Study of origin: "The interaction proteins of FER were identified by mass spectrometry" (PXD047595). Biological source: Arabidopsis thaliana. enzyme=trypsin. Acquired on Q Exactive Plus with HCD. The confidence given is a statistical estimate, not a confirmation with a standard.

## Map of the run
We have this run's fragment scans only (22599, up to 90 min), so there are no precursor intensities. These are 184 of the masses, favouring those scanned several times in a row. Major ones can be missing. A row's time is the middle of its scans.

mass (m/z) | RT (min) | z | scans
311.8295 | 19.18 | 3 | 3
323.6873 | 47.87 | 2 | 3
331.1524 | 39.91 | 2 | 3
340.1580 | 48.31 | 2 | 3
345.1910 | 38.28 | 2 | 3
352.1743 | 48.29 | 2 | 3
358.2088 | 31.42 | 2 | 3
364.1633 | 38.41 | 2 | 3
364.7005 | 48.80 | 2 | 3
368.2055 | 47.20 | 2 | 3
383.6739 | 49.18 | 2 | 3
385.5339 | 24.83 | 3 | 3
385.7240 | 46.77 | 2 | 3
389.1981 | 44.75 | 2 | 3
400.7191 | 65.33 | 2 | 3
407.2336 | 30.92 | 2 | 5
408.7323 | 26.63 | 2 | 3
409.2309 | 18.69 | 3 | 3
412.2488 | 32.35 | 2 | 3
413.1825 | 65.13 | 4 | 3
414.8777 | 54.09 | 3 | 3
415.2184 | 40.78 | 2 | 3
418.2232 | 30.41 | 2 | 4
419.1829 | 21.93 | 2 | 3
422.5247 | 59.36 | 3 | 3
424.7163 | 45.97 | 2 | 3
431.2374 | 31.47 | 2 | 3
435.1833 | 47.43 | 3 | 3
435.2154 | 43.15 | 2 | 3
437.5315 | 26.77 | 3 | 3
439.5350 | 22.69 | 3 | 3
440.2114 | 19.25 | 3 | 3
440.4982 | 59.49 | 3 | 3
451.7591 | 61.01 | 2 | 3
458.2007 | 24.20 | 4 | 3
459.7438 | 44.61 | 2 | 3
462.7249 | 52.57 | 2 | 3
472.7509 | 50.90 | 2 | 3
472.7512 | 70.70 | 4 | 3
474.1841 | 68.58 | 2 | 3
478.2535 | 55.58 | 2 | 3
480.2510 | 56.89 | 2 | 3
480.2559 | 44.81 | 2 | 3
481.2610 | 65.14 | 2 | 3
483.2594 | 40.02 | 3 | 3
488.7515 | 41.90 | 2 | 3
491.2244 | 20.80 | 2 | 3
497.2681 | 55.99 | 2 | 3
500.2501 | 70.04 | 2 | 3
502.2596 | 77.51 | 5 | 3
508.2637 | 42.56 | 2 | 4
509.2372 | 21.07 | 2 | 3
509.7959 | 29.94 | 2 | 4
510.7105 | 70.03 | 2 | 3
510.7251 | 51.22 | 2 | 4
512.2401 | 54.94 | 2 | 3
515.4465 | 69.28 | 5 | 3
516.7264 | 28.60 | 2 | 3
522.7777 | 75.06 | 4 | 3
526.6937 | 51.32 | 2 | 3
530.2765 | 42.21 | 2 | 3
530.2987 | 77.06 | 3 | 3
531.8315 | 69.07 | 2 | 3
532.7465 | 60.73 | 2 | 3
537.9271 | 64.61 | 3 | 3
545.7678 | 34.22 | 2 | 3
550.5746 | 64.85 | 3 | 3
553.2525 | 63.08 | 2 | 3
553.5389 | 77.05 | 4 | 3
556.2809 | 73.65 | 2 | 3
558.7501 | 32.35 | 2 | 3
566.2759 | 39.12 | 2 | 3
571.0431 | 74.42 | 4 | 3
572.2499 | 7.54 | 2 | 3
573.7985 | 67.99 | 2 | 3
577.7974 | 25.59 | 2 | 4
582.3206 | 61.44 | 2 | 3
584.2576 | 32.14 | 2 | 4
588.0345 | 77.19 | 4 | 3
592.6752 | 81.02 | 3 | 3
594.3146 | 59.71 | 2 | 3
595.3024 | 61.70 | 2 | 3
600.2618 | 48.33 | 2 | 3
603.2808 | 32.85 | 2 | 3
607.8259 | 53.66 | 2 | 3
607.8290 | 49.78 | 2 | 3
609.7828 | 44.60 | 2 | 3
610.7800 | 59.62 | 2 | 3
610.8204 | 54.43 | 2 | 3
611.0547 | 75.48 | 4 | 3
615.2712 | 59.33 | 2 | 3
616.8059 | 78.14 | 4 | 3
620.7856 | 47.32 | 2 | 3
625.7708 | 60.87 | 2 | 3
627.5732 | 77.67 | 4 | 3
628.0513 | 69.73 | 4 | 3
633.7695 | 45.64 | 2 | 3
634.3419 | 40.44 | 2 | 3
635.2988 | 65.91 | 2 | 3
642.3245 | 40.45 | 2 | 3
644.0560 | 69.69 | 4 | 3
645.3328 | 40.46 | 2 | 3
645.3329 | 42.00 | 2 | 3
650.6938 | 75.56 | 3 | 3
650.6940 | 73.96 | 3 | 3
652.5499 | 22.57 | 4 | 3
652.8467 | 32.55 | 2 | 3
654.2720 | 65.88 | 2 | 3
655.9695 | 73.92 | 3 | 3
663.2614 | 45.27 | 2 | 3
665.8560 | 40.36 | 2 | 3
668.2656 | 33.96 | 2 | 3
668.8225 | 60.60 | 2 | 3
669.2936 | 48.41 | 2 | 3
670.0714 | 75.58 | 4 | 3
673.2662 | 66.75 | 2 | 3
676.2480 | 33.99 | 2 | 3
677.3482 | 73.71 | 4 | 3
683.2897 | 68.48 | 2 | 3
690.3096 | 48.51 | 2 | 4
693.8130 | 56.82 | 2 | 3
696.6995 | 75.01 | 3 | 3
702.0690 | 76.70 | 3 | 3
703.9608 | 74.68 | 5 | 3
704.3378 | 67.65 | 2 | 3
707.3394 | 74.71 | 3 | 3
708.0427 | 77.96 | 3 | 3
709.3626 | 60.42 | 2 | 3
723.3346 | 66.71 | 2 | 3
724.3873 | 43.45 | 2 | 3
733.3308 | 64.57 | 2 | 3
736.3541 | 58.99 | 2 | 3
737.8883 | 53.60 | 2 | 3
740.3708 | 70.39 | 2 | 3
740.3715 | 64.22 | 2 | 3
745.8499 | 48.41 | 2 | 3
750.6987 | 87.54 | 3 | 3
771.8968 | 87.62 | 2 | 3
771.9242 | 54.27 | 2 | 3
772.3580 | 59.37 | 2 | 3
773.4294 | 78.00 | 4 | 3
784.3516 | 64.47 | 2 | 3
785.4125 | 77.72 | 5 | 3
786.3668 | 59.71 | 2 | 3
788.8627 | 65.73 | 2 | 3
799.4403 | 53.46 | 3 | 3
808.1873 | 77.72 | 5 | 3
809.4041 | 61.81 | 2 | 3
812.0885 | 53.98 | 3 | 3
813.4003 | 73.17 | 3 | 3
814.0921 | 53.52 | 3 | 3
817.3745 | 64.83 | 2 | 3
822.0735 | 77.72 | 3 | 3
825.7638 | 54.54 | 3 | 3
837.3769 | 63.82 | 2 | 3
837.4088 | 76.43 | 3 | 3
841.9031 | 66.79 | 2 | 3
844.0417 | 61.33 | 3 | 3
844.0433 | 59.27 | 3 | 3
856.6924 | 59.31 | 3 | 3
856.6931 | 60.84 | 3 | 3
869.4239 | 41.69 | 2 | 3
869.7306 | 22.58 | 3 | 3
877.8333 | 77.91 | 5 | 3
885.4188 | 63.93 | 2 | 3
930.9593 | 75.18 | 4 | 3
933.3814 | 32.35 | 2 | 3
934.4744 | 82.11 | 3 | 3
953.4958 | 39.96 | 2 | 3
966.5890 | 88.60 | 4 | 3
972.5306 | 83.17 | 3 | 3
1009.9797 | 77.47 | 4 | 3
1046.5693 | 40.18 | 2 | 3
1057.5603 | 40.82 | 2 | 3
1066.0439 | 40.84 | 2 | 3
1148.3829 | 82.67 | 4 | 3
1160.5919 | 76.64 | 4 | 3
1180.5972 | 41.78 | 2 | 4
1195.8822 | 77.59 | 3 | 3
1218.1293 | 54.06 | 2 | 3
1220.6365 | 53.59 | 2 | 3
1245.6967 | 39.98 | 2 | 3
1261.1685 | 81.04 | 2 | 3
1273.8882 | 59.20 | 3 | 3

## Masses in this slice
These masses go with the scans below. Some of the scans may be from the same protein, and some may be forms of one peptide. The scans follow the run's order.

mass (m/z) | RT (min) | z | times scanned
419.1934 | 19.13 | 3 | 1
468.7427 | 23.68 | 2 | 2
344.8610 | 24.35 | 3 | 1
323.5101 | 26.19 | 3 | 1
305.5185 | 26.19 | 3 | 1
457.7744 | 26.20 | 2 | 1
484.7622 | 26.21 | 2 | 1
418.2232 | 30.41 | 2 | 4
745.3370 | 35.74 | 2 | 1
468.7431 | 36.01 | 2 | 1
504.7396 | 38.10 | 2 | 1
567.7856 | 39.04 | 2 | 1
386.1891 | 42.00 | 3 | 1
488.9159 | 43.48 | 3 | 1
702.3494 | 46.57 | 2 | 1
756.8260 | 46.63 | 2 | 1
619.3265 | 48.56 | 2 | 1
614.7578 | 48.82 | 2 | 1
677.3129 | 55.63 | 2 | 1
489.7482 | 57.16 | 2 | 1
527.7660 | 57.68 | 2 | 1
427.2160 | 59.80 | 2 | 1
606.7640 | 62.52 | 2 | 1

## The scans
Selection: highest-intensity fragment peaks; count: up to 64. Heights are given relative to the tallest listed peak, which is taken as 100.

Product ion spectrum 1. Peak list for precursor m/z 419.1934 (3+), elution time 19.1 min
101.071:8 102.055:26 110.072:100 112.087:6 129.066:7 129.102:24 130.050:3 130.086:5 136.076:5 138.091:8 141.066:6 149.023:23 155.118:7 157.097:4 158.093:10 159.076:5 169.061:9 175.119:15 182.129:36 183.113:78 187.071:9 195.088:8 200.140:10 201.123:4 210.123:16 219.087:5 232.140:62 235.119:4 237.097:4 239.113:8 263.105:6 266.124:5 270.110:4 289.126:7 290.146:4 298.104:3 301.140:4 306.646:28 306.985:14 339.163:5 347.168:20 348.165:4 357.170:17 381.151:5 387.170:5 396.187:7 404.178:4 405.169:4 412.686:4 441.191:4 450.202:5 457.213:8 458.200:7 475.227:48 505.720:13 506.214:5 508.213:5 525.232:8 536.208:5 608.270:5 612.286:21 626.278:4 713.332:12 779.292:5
Peptide: QVEGETHQDGR (confidence 99%)
Source protein: Beta-glucosidase 44 (BGLU44, Q9LV33) (or a close relative)
Labelled peaks:
  175.119 y1
  232.140 y2
  347.168 y3
  475.227 y4
  612.286 y5
  306.646 y5++
  713.332 y6
  450.202 y8++
  158.093 y1-NH3
  457.213 y4-H2O
  458.200 y4-NH3
  348.165 y6-H2O++
  412.686 y7-H2O++
  505.720 y9-H2O++
  506.214 y9-NH3++
  210.123 b2-H2O
  339.163 b3-H2O
  396.187 b4-H2O
  525.232 b5-H2O
  626.278 b6-H2O
  101.071 a1
  200.140 a2
  159.076 int(EG-CO)
  169.061 int(EG-H2O)
  187.071 int(EG)
  239.113 int(TH)
  266.124 int(HQ)
  381.151 int(HQD)
  102.055 imm E
  110.072 imm H
  112.087 imm R-NH3

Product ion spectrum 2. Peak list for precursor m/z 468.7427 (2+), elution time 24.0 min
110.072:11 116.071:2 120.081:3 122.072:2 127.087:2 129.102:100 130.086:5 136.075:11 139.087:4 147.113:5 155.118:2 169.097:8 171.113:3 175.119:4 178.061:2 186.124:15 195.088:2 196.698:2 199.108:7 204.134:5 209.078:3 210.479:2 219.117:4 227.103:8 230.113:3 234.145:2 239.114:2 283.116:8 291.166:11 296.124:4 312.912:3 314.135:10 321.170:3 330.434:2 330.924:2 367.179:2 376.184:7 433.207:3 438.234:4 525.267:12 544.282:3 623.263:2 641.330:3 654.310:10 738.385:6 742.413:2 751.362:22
Peptide: GKPESFSGK (confidence 99%)
Source protein: Oxygen-evolving enhancer protein 1-2, chloroplastic (PSBO2, Q9S841)
Labelled peaks:
  147.113 y1
  204.134 y2
  291.166 y3
  438.234 y4
  525.267 y5
  654.310 y6
  751.362 y7
  376.184 y7++
  186.124 b2
  367.179 b7++
  129.102 y1-H2O
  130.086 y1-NH3
  169.097 b2-NH3
  296.124 int(PES-H2O)
  314.135 int(PES)
  120.081 imm F

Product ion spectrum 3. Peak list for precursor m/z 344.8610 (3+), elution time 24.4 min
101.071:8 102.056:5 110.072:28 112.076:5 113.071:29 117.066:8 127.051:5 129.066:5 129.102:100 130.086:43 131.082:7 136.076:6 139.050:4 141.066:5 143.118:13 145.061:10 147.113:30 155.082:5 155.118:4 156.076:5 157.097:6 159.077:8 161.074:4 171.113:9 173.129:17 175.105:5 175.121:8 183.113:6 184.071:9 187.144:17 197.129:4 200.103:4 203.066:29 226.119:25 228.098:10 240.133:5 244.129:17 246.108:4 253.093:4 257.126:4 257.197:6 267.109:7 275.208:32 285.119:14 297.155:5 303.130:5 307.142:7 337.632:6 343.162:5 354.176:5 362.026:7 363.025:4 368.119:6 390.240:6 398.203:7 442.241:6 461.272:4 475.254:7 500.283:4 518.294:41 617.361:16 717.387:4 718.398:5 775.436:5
Peptide: LGSGTVGADKK (confidence 99%)
Source protein: Inosine-5'-monophosphate dehydrogenase 2 (At1g16350, Q9SA34)
Labelled peaks:
  147.113 y1
  275.208 y2
  461.272 y4
  518.294 y5
  617.361 y6
  775.436 y8
  171.113 b2
  129.102 y1-H2O
  130.086 y1-NH3
  257.197 y2-H2O
  500.283 y5-H2O
  240.133 b3-H2O
  297.155 b4-H2O
  398.203 b5-H2O
  143.118 a2
  228.098 int(SGT-H2O)
  246.108 int(SGT)
  303.130 int(GSGT)
  343.162 int(VGAD)

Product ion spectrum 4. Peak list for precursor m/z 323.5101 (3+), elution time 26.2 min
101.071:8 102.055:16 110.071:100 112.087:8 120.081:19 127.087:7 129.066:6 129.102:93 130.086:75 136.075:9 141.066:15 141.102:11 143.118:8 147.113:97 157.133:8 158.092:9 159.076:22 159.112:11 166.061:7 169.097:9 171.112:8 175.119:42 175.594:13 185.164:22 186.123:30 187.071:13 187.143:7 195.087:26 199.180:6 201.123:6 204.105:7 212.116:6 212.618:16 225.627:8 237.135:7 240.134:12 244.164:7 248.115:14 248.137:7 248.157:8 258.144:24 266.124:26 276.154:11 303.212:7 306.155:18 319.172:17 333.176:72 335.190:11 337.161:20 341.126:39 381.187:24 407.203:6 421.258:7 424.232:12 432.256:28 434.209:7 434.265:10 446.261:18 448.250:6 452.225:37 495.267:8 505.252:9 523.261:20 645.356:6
Peptide: SVHGAALGEK (confidence 99%)
Source protein: Transketolase-1, chloroplastic (TKL-1, Q8RWV0) (or a close relative)
Labelled peaks:
  147.113 y1
  276.154 y2
  333.176 y3
  446.261 y4
  645.356 y7
  381.187 b4
  452.225 b5
  523.261 b6
  129.102 y1-H2O
  130.086 y1-NH3
  258.144 y2-H2O
  169.097 b2-H2O
  306.155 b3-H2O
  505.252 b6-H2O
  159.112 a2
  424.232 a5
  495.267 a6
  101.071 int(GA-CO)
  129.066 int(GA)
  143.118 int(LG-CO)
  159.076 int(GE-CO)
  171.112 int(LG)
  187.071 int(GE)
  195.087 int(HG)
  237.135 int(VH)
  266.124 int(HGA)
  337.161 int(HGAA)
  102.055 imm E
  110.071 imm H

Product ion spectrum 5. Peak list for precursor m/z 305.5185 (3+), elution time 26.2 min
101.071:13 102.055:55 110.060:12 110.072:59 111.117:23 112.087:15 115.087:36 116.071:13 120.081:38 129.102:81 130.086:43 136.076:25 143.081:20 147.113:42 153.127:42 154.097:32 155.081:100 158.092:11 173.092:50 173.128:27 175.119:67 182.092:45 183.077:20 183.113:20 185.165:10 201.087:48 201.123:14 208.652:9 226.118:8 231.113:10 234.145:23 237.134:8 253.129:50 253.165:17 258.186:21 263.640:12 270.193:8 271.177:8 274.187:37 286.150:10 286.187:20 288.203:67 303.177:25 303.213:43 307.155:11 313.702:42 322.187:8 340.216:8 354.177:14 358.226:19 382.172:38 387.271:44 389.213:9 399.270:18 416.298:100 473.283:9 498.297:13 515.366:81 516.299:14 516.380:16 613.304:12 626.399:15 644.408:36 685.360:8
Peptide: QAAEVLRK (confidence 99%)
Source protein: Transketolase-1, chloroplastic (TKL-1, Q8RWV0)
Labelled peaks:
  147.113 y1
  303.213 y2
  416.298 y3
  208.652 y3++
  515.366 y4
  258.186 y4++
  644.408 y5
  358.226 y6++
  129.102 y1-H2O
  130.086 y1-NH3
  286.187 y2-NH3
  399.270 y3-NH3
  626.399 y5-H2O
  313.702 y5-H2O++
  182.092 b2-H2O
  183.077 b2-NH3
  253.129 b3-H2O
  382.172 b4-H2O
  101.071 a1
  102.055 imm E
  112.087 imm R-NH3

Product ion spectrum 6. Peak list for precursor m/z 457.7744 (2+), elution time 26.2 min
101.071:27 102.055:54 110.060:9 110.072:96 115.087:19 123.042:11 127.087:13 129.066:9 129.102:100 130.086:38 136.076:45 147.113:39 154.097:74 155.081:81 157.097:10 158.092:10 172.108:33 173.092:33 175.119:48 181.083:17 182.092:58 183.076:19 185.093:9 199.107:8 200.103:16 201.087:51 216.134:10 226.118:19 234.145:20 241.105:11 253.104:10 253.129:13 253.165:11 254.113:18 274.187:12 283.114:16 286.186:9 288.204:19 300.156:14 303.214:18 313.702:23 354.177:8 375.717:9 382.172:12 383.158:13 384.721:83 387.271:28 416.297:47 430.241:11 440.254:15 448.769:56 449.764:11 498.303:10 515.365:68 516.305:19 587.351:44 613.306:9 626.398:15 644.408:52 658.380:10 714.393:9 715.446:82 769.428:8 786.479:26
The same neutral mass as scan 5, at another charge and at about the same time. The peaks in common include scan 5's y1, y2, y3, y4 and y5.
Peptide: QAAEVLRK (confidence 99%)
Source protein: Transketolase-1, chloroplastic (TKL-1, Q8RWV0)
Labelled peaks:
  147.113 y1
  303.214 y2
  416.297 y3
  515.365 y4
  644.408 y5
  715.446 y6
  786.479 y7
  200.103 b2
  384.721 b7++
  129.102 y1-H2O
  130.086 y1-NH3
  286.186 y2-NH3
  626.398 y5-H2O
  313.702 y5-H2O++
  182.092 b2-H2O
  183.076 b2-NH3
  253.129 b3-H2O
  254.113 b3-NH3
  382.172 b4-H2O
  383.158 b4-NH3
  375.717 b7-H2O++
  101.071 a1
  172.108 a2
  448.769 parent-H2O++
  173.092 int(AE-CO)
  201.087 int(AE)
  300.156 int(AEV)
  498.303 int(EVLR)
  102.055 imm E

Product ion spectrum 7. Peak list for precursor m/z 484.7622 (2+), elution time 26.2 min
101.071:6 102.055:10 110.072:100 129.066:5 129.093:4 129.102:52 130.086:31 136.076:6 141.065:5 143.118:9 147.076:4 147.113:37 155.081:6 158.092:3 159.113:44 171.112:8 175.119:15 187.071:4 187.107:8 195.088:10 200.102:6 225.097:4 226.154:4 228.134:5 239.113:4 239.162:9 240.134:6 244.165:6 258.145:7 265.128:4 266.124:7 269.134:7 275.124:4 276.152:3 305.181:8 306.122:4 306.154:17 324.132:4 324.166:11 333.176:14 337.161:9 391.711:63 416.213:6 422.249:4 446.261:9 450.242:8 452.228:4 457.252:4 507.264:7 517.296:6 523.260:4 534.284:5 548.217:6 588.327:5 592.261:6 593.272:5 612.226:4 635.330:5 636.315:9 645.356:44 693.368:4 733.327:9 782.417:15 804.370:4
The same neutral mass as scan 4, at another charge and at about the same time. The peaks in common include that scan's b5, b6, y1, y2, y3, y4 and y7.
Peptide: SVHGAALGEK (confidence 99%)
Source protein: Transketolase-1, chloroplastic (TKL-1, Q8RWV0) (or a close relative)
Labelled peaks:
  147.113 y1
  276.152 y2
  333.176 y3
  446.261 y4
  517.296 y5
  645.356 y7
  782.417 y8
  391.711 y8++
  187.107 b2
  324.166 b3
  452.228 b5
  523.260 b6
  693.368 b8
  129.102 y1-H2O
  130.086 y1-NH3
  258.145 y2-H2O
  306.154 b3-H2O
  159.113 a2
  101.071 int(GA-CO)
  129.066 int(GA)
  143.118 int(LG-CO)
  171.112 int(LG)
  187.071 int(GE)
  195.088 int(HG)
  200.102 int(GAA)
  266.124 int(HGA)
  337.161 int(HGAA)
  102.055 imm E
  110.072 imm H

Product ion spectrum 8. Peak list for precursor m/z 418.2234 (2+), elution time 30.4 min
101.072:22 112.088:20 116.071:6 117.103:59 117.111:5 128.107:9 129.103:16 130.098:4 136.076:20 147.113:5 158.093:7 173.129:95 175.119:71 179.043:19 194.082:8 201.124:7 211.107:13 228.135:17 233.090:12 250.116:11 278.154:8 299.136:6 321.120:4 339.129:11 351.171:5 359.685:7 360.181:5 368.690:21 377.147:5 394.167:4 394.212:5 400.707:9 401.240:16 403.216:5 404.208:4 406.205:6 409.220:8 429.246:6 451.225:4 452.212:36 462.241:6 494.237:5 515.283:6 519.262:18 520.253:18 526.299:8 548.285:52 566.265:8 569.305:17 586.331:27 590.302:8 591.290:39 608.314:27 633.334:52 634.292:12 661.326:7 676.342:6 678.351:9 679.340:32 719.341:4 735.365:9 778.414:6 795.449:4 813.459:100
Peptide: INSFQAR (confidence 50%); GVAAGYAAR (confidence 10%); other (confidence 40%)
Labelled peaks (top candidate):
  175.119 y1
  608.314 y5
  228.135 b2
  462.241 b4
  590.302 b5
  661.326 b6
  158.093 y1-NH3
  591.290 y5-NH3
  211.107 b2-NH3
  633.334 a6
  409.220 parent-H2O++
  101.072 imm Q
  112.088 imm R-NH3

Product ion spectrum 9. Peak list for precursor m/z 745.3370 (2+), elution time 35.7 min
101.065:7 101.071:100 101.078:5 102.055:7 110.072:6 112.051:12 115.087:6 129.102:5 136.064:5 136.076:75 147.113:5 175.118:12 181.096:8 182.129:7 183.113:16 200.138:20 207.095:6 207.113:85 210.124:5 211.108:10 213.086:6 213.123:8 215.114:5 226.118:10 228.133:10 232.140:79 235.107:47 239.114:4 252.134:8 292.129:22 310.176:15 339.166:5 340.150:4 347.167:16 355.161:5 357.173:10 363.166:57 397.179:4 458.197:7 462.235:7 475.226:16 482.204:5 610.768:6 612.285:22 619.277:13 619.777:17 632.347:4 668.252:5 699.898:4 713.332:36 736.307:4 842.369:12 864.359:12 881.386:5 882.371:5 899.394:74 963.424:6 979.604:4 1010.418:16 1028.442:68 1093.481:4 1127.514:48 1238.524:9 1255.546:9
Compared with scan 1, the neutral mass is about 234.10 Da heavier. The peaks in common include that scan's y1, y2, y3, y4, y5 and y6.
Peptide: AYQVEGETHQDGR (confidence 99%)
Source protein: Beta-glucosidase 44 (BGLU44, Q9LV33) (or a close relative)
Labelled peaks:
  175.118 y1
  232.140 y2
  347.167 y3
  475.226 y4
  612.285 y5
  713.332 y6
  357.173 y6++
  842.369 y7
  899.394 y8
  1028.442 y9
  1127.514 y10
  235.107 b2
  363.166 b3
  462.235 b4
  215.114 y2-NH3
  458.197 y4-NH3
  881.386 y8-H2O
  882.371 y8-NH3
  1010.418 y9-H2O
  619.277 y11-H2O++
  619.777 y11-NH3++
  207.113 a2
  200.138 int(QV-CO)
  228.133 int(QV)
  239.114 int(TH)
  292.129 int(YQ)
  101.071 imm Q
  102.055 imm E
  110.072 imm H
  136.076 imm Y

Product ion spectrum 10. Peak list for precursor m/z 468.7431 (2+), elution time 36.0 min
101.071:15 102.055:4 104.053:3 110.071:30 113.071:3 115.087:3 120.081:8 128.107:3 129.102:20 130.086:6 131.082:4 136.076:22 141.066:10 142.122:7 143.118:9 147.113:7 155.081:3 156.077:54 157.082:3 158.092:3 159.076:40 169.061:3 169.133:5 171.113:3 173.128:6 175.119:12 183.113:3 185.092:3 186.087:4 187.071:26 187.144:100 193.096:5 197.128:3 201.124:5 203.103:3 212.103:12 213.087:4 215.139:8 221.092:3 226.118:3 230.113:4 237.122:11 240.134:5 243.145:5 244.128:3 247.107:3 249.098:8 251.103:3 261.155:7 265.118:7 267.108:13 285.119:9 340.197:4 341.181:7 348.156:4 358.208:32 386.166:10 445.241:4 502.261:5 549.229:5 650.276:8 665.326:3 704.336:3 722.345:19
Peptide: TIGYGSPNK (confidence 99%)
Source protein: Transketolase-1, chloroplastic (TKL-1, Q8RWV0) (or a close relative)
Labelled peaks:
  147.113 y1
  261.155 y2
  358.208 y3
  445.241 y4
  502.261 y5
  665.326 y6
  722.345 y7
  215.139 b2
  129.102 y1-H2O
  130.086 y1-NH3
  243.145 y2-H2O
  244.128 y2-NH3
  340.197 y3-H2O
  341.181 y3-NH3
  704.336 y7-H2O
  197.128 b2-H2O
  187.144 a2
  136.076 imm Y

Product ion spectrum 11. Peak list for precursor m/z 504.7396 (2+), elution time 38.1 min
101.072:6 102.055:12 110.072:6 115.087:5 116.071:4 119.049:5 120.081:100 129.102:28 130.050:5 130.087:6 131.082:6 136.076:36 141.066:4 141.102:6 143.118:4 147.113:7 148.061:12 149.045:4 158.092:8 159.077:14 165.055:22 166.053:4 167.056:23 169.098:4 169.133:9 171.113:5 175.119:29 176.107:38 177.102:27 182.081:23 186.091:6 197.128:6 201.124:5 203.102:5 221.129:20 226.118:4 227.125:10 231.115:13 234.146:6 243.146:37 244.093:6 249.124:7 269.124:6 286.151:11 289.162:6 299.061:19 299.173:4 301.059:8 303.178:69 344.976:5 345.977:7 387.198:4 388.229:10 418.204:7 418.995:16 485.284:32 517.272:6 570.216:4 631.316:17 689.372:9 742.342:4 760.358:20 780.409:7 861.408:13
Peptide: FTENVDQR (confidence 99%)
Source protein: Transketolase-1, chloroplastic (TKL-1, Q8RWV0)
Labelled peaks:
  175.119 y1
  303.178 y2
  418.204 y3
  517.272 y4
  631.316 y5
  760.358 y6
  861.408 y7
  249.124 b2
  158.092 y1-NH3
  286.151 y2-NH3
  742.342 y6-H2O
  231.115 b2-H2O
  221.129 a2
  101.072 imm Q
  102.055 imm E
  120.081 imm F

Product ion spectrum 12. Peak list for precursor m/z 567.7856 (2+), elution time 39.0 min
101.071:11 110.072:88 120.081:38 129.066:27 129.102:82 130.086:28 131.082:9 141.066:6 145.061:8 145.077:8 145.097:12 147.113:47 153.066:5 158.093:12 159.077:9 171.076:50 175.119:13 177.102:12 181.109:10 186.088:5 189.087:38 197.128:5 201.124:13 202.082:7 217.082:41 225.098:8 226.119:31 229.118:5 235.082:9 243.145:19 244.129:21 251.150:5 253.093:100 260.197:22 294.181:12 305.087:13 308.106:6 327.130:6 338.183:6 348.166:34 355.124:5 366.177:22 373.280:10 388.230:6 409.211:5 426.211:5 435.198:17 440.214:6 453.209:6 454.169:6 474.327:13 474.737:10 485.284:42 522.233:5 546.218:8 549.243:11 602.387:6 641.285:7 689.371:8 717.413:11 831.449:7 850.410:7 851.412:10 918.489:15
Peptide: TDSNDQTLIK (confidence 99%)
Source protein: Protein TIC 214 (TIC214, P56785)
Labelled peaks:
  147.113 y1
  260.197 y2
  373.280 y3
  474.327 y4
  602.387 y5
  717.413 y6
  831.449 y7
  918.489 y8
  217.082 b2
  129.102 y1-H2O
  130.086 y1-NH3
  189.087 a2
  101.071 imm Q

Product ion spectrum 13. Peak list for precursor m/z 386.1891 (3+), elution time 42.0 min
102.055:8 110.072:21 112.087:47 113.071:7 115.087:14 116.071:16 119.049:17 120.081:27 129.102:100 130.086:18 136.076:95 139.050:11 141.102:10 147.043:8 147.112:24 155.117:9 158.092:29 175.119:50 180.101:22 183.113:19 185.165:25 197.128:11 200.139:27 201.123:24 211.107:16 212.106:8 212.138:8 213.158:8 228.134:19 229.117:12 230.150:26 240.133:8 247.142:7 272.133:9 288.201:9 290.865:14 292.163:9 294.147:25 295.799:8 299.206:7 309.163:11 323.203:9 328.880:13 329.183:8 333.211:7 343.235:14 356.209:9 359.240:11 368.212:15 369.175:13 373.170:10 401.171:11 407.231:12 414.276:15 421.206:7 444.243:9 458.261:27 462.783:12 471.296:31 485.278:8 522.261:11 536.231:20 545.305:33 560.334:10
Peptide: YKEDVDLM[Oxidation]K (confidence 99%)
Source protein: Beta-glucosidase 44 (BGLU44, Q9LV33)
Labelled peaks:
  147.112 y1
  294.147 y2
  407.231 y3
  522.261 y4
  292.163 b2
  421.206 b3
  211.107 b3++
  536.231 b4
  129.102 y1-H2O
  130.086 y1-NH3
  230.150 y2-CH4SO
  343.235 y3-CH4SO
  458.261 y4-CH4SO
  373.170 int(KED)
  102.055 imm E
  136.076 imm Y

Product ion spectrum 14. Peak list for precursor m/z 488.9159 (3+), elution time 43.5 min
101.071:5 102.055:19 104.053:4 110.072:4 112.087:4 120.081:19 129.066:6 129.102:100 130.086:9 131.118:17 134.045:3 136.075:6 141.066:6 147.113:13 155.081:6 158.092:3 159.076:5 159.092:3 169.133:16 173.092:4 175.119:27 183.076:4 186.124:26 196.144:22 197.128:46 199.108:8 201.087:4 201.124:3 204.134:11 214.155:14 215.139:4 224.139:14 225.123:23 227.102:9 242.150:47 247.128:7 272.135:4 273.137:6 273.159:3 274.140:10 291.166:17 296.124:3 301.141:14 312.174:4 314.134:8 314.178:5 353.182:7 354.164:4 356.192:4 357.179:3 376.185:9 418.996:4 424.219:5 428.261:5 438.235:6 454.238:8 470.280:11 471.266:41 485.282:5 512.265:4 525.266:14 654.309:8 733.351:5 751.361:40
Relative to scan 2, the neutral mass is about 528.26 Da heavier. Shared peaks include scan 2's y1, y2, y3, y4, y5, y6, y7 and y7++.
Peptide: QLEASGKPESFSGK (confidence 99%)
Source protein: Oxygen-evolving enhancer protein 1-2, chloroplastic (PSBO2, Q9S841)
Labelled peaks:
  147.113 y1
  204.134 y2
  291.166 y3
  438.235 y4
  525.266 y5
  654.309 y6
  751.361 y7
  376.185 y7++
  242.150 b2
  129.102 y1-H2O
  130.086 y1-NH3
  186.124 y2-H2O
  273.159 y3-H2O
  274.140 y3-NH3
  733.351 y7-H2O
  224.139 b2-H2O
  225.123 b2-NH3
  353.182 b3-H2O
  354.164 b3-NH3
  424.219 b4-H2O
  101.071 a1
  214.155 a2
  296.124 int(PES-H2O)
  314.134 int(PES)
  102.055 imm E
  120.081 imm F

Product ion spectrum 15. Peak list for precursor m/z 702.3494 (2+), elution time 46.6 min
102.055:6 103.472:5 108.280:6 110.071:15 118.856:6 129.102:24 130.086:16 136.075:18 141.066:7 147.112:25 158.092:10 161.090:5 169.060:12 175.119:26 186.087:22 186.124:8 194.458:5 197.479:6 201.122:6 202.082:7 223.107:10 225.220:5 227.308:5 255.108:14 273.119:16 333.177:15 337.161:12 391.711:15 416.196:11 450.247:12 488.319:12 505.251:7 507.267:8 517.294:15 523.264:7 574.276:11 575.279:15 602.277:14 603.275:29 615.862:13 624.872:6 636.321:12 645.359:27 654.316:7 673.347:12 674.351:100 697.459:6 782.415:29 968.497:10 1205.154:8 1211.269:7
Against scan 7, the neutral mass is about 435.17 Da heavier. Shared peaks include that scan's y1, y3, y5, y7, y8 and y8++.
Peptide: ANSYSVHGAALGEK (confidence 99%)
Source protein: Transketolase-1, chloroplastic (TKL-1, Q8RWV0) (or a close relative)
Labelled peaks:
  147.112 y1
  333.177 y3
  517.294 y5
  645.359 y7
  782.415 y8
  391.711 y8++
  186.087 b2
  273.119 b3
  129.102 y1-H2O
  130.086 y1-NH3
  169.060 b2-NH3
  255.108 b3-H2O
  158.092 a2
  337.161 int(HGAA)
  102.055 imm E
  110.071 imm H
  136.075 imm Y

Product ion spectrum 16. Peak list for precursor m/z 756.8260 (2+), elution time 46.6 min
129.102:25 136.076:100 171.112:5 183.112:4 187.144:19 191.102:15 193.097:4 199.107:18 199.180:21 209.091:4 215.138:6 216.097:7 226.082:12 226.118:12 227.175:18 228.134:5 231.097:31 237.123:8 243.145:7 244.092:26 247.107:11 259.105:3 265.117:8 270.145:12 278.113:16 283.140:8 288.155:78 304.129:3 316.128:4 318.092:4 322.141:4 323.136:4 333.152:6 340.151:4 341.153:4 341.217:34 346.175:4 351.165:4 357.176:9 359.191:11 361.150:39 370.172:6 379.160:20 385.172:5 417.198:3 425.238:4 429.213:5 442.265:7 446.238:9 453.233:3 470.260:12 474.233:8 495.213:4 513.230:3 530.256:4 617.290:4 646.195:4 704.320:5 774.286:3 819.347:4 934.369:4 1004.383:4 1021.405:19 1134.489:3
Peptide: GGYTISDDSSGNKPD (confidence 99%)
Source protein: Transketolase-1, chloroplastic (TKL-1, Q8RWV0)
Labelled peaks:
  231.097 y2
  359.191 y3
  530.256 y5
  617.290 y6
  704.320 y7
  819.347 y8
  934.369 y9
  1021.405 y10
  1134.489 y11
  278.113 b3
  379.160 b4
  513.230 y5-NH3
  1004.383 y10-NH3
  361.150 b4-H2O
  474.233 b5-H2O
  351.165 a4
  259.105 int(SGN)
  304.129 int(GYT-H2O)
  318.092 int(SDD)
  322.141 int(GYT)
  417.198 int(TISD)
  136.076 imm Y

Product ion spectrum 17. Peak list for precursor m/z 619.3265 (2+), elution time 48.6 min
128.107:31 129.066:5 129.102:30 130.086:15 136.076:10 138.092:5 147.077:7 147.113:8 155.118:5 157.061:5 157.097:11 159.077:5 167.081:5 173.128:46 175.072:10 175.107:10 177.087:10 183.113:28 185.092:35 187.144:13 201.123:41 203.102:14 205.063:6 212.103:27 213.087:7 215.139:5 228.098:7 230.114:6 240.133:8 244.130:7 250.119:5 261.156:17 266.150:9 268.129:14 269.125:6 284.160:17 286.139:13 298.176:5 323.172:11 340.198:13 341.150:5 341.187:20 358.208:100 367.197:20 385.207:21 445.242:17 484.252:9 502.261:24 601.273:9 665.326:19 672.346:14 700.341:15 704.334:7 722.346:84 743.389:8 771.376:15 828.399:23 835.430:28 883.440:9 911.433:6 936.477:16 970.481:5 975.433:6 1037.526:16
Against scan 10, this peptide measures about 301.17 Da heavier. Recurring here: scan 10's y1, y2, y3, y4, y5, y6 and y7.
Peptide: VTTTIGYGSPNK (confidence 99%)
Source protein: Transketolase-1, chloroplastic (TKL-1, Q8RWV0) (or a close relative)
Labelled peaks:
  147.113 y1
  261.156 y2
  358.208 y3
  445.242 y4
  502.261 y5
  665.326 y6
  722.346 y7
  835.430 y8
  936.477 y9
  1037.526 y10
  201.123 b2
  129.102 y1-H2O
  130.086 y1-NH3
  244.130 y2-NH3
  340.198 y3-H2O
  484.252 y5-H2O
  704.334 y7-H2O
  183.113 b2-H2O
  284.160 b3-H2O
  385.207 b4-H2O
  173.128 a2
  157.097 int(SP-CO)
  167.081 int(SP-H2O)
  175.107 int(TT-CO)
  185.092 int(SP)
  187.144 int(TI-CO)
  203.102 int(TT)
  212.103 int(PN)
  215.139 int(TI)
  136.076 imm Y

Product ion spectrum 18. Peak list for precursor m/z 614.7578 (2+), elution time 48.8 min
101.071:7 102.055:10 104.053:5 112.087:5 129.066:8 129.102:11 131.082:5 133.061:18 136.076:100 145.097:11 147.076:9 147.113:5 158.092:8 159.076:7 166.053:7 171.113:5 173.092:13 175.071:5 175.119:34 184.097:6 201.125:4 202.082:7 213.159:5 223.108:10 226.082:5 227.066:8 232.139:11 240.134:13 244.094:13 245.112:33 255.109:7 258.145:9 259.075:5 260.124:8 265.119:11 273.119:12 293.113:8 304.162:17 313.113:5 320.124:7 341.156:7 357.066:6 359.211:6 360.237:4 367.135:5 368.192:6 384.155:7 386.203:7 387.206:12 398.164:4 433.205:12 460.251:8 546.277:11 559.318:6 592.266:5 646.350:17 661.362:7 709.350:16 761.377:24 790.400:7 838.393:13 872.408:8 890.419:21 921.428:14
Peptide: DQM[Oxidation]EYIEER (confidence 45%); DQM[Oxidation]EYLEER (confidence 45%)
Source protein: Heat shock protein 90-3 (HSP90-3, P51818) (or a close relative)
Labelled peaks (top candidate):
  175.119 y1
  304.162 y2
  433.205 y3
  709.350 y5
  838.393 y6
  244.094 b2
  158.092 y1-NH3
  921.428 y7-CH4SO
  226.082 b2-H2O
  227.066 b2-NH3
  101.071 imm Q
  102.055 imm E
  104.053 imm M
  112.087 imm R-NH3
  136.076 imm Y

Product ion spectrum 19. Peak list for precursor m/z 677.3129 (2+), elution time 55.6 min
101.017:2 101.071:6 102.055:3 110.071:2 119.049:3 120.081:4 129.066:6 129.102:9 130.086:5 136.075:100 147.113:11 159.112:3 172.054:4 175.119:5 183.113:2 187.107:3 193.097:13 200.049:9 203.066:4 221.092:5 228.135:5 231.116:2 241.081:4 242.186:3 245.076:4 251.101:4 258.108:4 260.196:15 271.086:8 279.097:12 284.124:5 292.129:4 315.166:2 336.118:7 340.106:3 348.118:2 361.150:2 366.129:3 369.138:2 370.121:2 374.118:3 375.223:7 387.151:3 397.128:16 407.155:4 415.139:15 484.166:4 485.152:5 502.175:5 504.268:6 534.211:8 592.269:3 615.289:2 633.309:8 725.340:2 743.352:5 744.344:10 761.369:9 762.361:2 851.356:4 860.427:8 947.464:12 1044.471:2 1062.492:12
Peptide: AGYDSVQEEDLK (confidence 99%)
Source protein: Transketolase-1, chloroplastic (TKL-1, Q8RWV0)
Labelled peaks:
  147.113 y1
  260.196 y2
  375.223 y3
  504.268 y4
  633.309 y5
  761.369 y6
  860.427 y7
  947.464 y8
  1062.492 y9
  129.066 b2
  292.129 b3
  407.155 b4
  129.102 y1-H2O
  130.086 y1-NH3
  242.186 y2-H2O
  743.352 y6-H2O
  744.344 y6-NH3
  101.071 a2
  159.112 int(SV-CO)
  187.107 int(SV)
  193.097 int(GY-CO)
  203.066 int(DS)
  221.092 int(GY)
  228.135 int(VQ)
  245.076 int(ED)
  251.101 int(YD-CO)
  258.108 int(QE)
  279.097 int(YD)
  315.166 int(SVQ)
  336.118 int(GYD)
  348.118 int(YDS-H2O)
  366.129 int(YDS)
  369.138 int(QEE-H2O)
  374.118 int(EED)
  387.151 int(QEE)
  502.175 int(QEED)
  102.055 imm E
  136.075 imm Y

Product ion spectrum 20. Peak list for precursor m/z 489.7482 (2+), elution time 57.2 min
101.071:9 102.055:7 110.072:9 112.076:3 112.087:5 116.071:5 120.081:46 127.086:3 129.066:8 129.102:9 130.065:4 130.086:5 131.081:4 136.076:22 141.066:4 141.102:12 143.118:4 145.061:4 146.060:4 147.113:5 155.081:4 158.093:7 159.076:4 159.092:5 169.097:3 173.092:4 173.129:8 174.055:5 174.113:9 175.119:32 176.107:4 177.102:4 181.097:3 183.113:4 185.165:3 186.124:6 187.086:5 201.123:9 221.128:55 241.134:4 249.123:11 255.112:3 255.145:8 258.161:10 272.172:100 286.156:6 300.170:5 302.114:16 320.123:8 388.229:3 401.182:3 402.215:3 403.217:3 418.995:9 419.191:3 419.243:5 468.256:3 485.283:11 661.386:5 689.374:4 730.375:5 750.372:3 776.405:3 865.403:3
Peptide: LSETEFPR (confidence 80%); other (confidence 20%)
Source protein: Protein TIC 214 (TIC214, P56785), if the peptide is right
Labelled peaks:
  175.119 y1
  272.172 y2
  419.243 y3
  865.403 y7
  201.123 b2
  158.093 y1-NH3
  255.145 y2-NH3
  402.215 y3-NH3
  183.113 b2-H2O
  173.129 a2
  102.055 imm E
  112.087 imm R-NH3
  120.081 imm F

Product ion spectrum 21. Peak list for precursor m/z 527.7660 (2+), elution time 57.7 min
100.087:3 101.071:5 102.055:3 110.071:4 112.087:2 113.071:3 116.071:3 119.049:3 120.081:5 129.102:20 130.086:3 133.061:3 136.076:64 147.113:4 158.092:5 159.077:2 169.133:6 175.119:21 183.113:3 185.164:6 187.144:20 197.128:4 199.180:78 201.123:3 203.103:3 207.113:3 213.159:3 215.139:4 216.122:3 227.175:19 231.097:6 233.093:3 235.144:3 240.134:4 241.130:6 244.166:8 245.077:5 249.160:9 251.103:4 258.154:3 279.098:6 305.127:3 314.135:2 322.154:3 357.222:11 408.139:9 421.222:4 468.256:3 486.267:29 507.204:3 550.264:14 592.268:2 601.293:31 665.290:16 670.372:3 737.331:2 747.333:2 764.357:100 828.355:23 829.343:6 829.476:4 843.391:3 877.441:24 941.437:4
Peptide: ILYDEVM[Oxidation]R (confidence 99%)
Source protein: Transketolase-1, chloroplastic (TKL-1, Q8RWV0)
Labelled peaks:
  175.119 y1
  322.154 y2
  421.222 y3
  550.264 y4
  665.290 y5
  828.355 y6
  941.437 y7
  227.175 b2
  158.092 y1-NH3
  258.154 y2-CH4SO
  305.127 y2-NH3
  357.222 y3-CH4SO
  486.267 y4-CH4SO
  601.293 y5-CH4SO
  764.357 y6-CH4SO
  877.441 y7-CH4SO
  199.180 a2
  408.139 int(YDE)
  507.204 int(YDEV)
  102.055 imm E
  112.087 imm R-NH3
  136.076 imm Y

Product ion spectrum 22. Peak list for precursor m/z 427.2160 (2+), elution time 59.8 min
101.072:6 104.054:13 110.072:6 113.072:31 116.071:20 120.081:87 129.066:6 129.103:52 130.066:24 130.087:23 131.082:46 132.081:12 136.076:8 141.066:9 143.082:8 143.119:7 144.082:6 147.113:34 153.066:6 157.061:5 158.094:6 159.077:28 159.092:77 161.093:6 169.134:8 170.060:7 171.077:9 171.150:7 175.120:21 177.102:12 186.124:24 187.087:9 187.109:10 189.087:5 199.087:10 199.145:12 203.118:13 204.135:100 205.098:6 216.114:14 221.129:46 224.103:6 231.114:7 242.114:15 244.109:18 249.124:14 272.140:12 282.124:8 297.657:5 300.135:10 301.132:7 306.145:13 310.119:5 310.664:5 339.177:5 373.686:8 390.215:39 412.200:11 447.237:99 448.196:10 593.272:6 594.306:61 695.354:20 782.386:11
Peptide: ASTFGWGK (confidence 99%)
Source protein: Transketolase-1, chloroplastic (TKL-1, Q8RWV0)
Labelled peaks:
  147.113 y1
  204.135 y2
  390.215 y3
  447.237 y4
  594.306 y5
  297.657 y5++
  695.354 y6
  782.386 y7
  159.077 b2
  129.103 y1-H2O
  130.087 y1-NH3
  186.124 y2-H2O
  187.109 y2-NH3
  339.177 y6-H2O++
  141.066 b2-H2O
  242.114 b3-H2O
  131.082 a2
  161.093 int(ST-CO)
  171.077 int(ST-H2O)
  177.102 int(FG-CO)
  189.087 int(ST)
  205.098 int(FG)
  216.114 int(GW-CO)
  221.129 int(TF-CO)
  231.114 int(TF-H2O)
  244.109 int(GW)
  249.124 int(TF)
  301.132 int(GWG)
  306.145 int(TFG)
  120.081 imm F
  159.092 imm W

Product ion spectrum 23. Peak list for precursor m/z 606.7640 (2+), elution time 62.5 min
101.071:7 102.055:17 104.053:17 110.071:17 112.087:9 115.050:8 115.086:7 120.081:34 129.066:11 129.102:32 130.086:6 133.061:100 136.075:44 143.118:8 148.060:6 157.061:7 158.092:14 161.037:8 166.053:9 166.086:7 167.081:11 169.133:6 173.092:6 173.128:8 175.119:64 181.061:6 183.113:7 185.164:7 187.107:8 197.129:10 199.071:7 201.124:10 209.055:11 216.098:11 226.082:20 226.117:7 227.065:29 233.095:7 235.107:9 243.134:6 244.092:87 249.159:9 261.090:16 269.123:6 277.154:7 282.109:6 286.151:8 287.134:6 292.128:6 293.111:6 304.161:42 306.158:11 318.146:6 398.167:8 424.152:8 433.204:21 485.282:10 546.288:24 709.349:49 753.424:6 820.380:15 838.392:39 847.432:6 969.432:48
Peptide: DQMEYIEER (confidence 50%); DQMEYLEER (confidence 50%)
Source protein: Heat shock protein 90-3 (HSP90-3, P51818) (or a close relative)
Labelled peaks (top candidate):
  175.119 y1
  304.161 y2
  433.204 y3
  546.288 y4
  709.349 y5
  838.392 y6
  969.432 y7
  244.092 b2
  158.092 y1-NH3
  286.151 y2-H2O
  287.134 y2-NH3
  820.380 y6-H2O
  226.082 b2-H2O
  227.065 b2-NH3
  216.098 a2
  233.095 int(ME-CO)
  243.134 int(IE)
  249.159 int(YI-CO)
  261.090 int(ME)
  277.154 int(YI)
  293.111 int(EY)
  424.152 int(MEY)
  101.071 imm Q
  102.055 imm E
  104.053 imm M
  112.087 imm R-NH3
  136.075 imm Y

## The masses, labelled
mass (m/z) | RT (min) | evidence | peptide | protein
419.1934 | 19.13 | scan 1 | QVEGETHQDGR | BGLU44 (or a close relative)
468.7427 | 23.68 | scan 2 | GKPESFSGK | PSBO2
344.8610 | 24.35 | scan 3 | LGSGTVGADKK | At1g16350
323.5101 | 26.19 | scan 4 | SVHGAALGEK | TKL-1 (or a close relative)
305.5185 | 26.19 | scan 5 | QAAEVLRK | TKL-1
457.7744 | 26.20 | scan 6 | QAAEVLRK | TKL-1
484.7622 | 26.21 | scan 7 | SVHGAALGEK | TKL-1 (or a close relative)
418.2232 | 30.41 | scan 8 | INSFQAR (only a guess) | -
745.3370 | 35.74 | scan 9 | AYQVEGETHQDGR | BGLU44 (or a close relative)
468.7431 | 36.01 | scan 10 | TIGYGSPNK | TKL-1 (or a close relative)
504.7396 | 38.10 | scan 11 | FTENVDQR | TKL-1
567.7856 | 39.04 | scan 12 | TDSNDQTLIK | TIC214
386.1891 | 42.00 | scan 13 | YKEDVDLM[Oxidation]K | BGLU44
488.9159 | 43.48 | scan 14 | QLEASGKPESFSGK | PSBO2
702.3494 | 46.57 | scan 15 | ANSYSVHGAALGEK | TKL-1 (or a close relative)
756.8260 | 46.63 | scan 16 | GGYTISDDSSGNKPD | TKL-1
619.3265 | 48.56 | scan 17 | VTTTIGYGSPNK | TKL-1 (or a close relative)
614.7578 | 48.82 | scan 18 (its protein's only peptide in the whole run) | DQM[Oxidation]EYIEER (I or L uncertain) | HSP90-3 (or a close relative) (rests on one peptide)
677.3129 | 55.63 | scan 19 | AGYDSVQEEDLK | TKL-1
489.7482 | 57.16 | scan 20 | LSETEFPR (uncertain) | TIC214, if the peptide is right
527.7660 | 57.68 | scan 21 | ILYDEVM[Oxidation]R | TKL-1
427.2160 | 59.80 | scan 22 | ASTFGWGK | TKL-1
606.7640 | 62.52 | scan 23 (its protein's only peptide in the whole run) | DQMEYIEER (I or L uncertain) | HSP90-3 (or a close relative) (rests on one peptide)

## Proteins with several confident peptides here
- Scans 1, 9 and 13: 3 peptides of Beta-glucosidase 44 (BGLU44, Q9LV33). These scans cover residues 56-68 and 99-107 of its 512 residues. 2 of the peptides could also come from a close relative.
- Scans 2 and 14: 2 peptides of Oxygen-evolving enhancer protein 1-2, chloroplastic (PSBO2, Q9S841). These scans cover residues 216-229 of its 331 residues.
- Scans 4, 5, 6, 7, 10, 11, 15, 16, 17, 19, 21 and 22: 10 peptides of Transketolase-1, chloroplastic (TKL-1, Q8RWV0). These scans cover residues 116-123, 155-166, 275-282, 322-347, 615-629, 644-651 and 692-699 of its 741 residues. 4 of the peptides could also come from a close relative.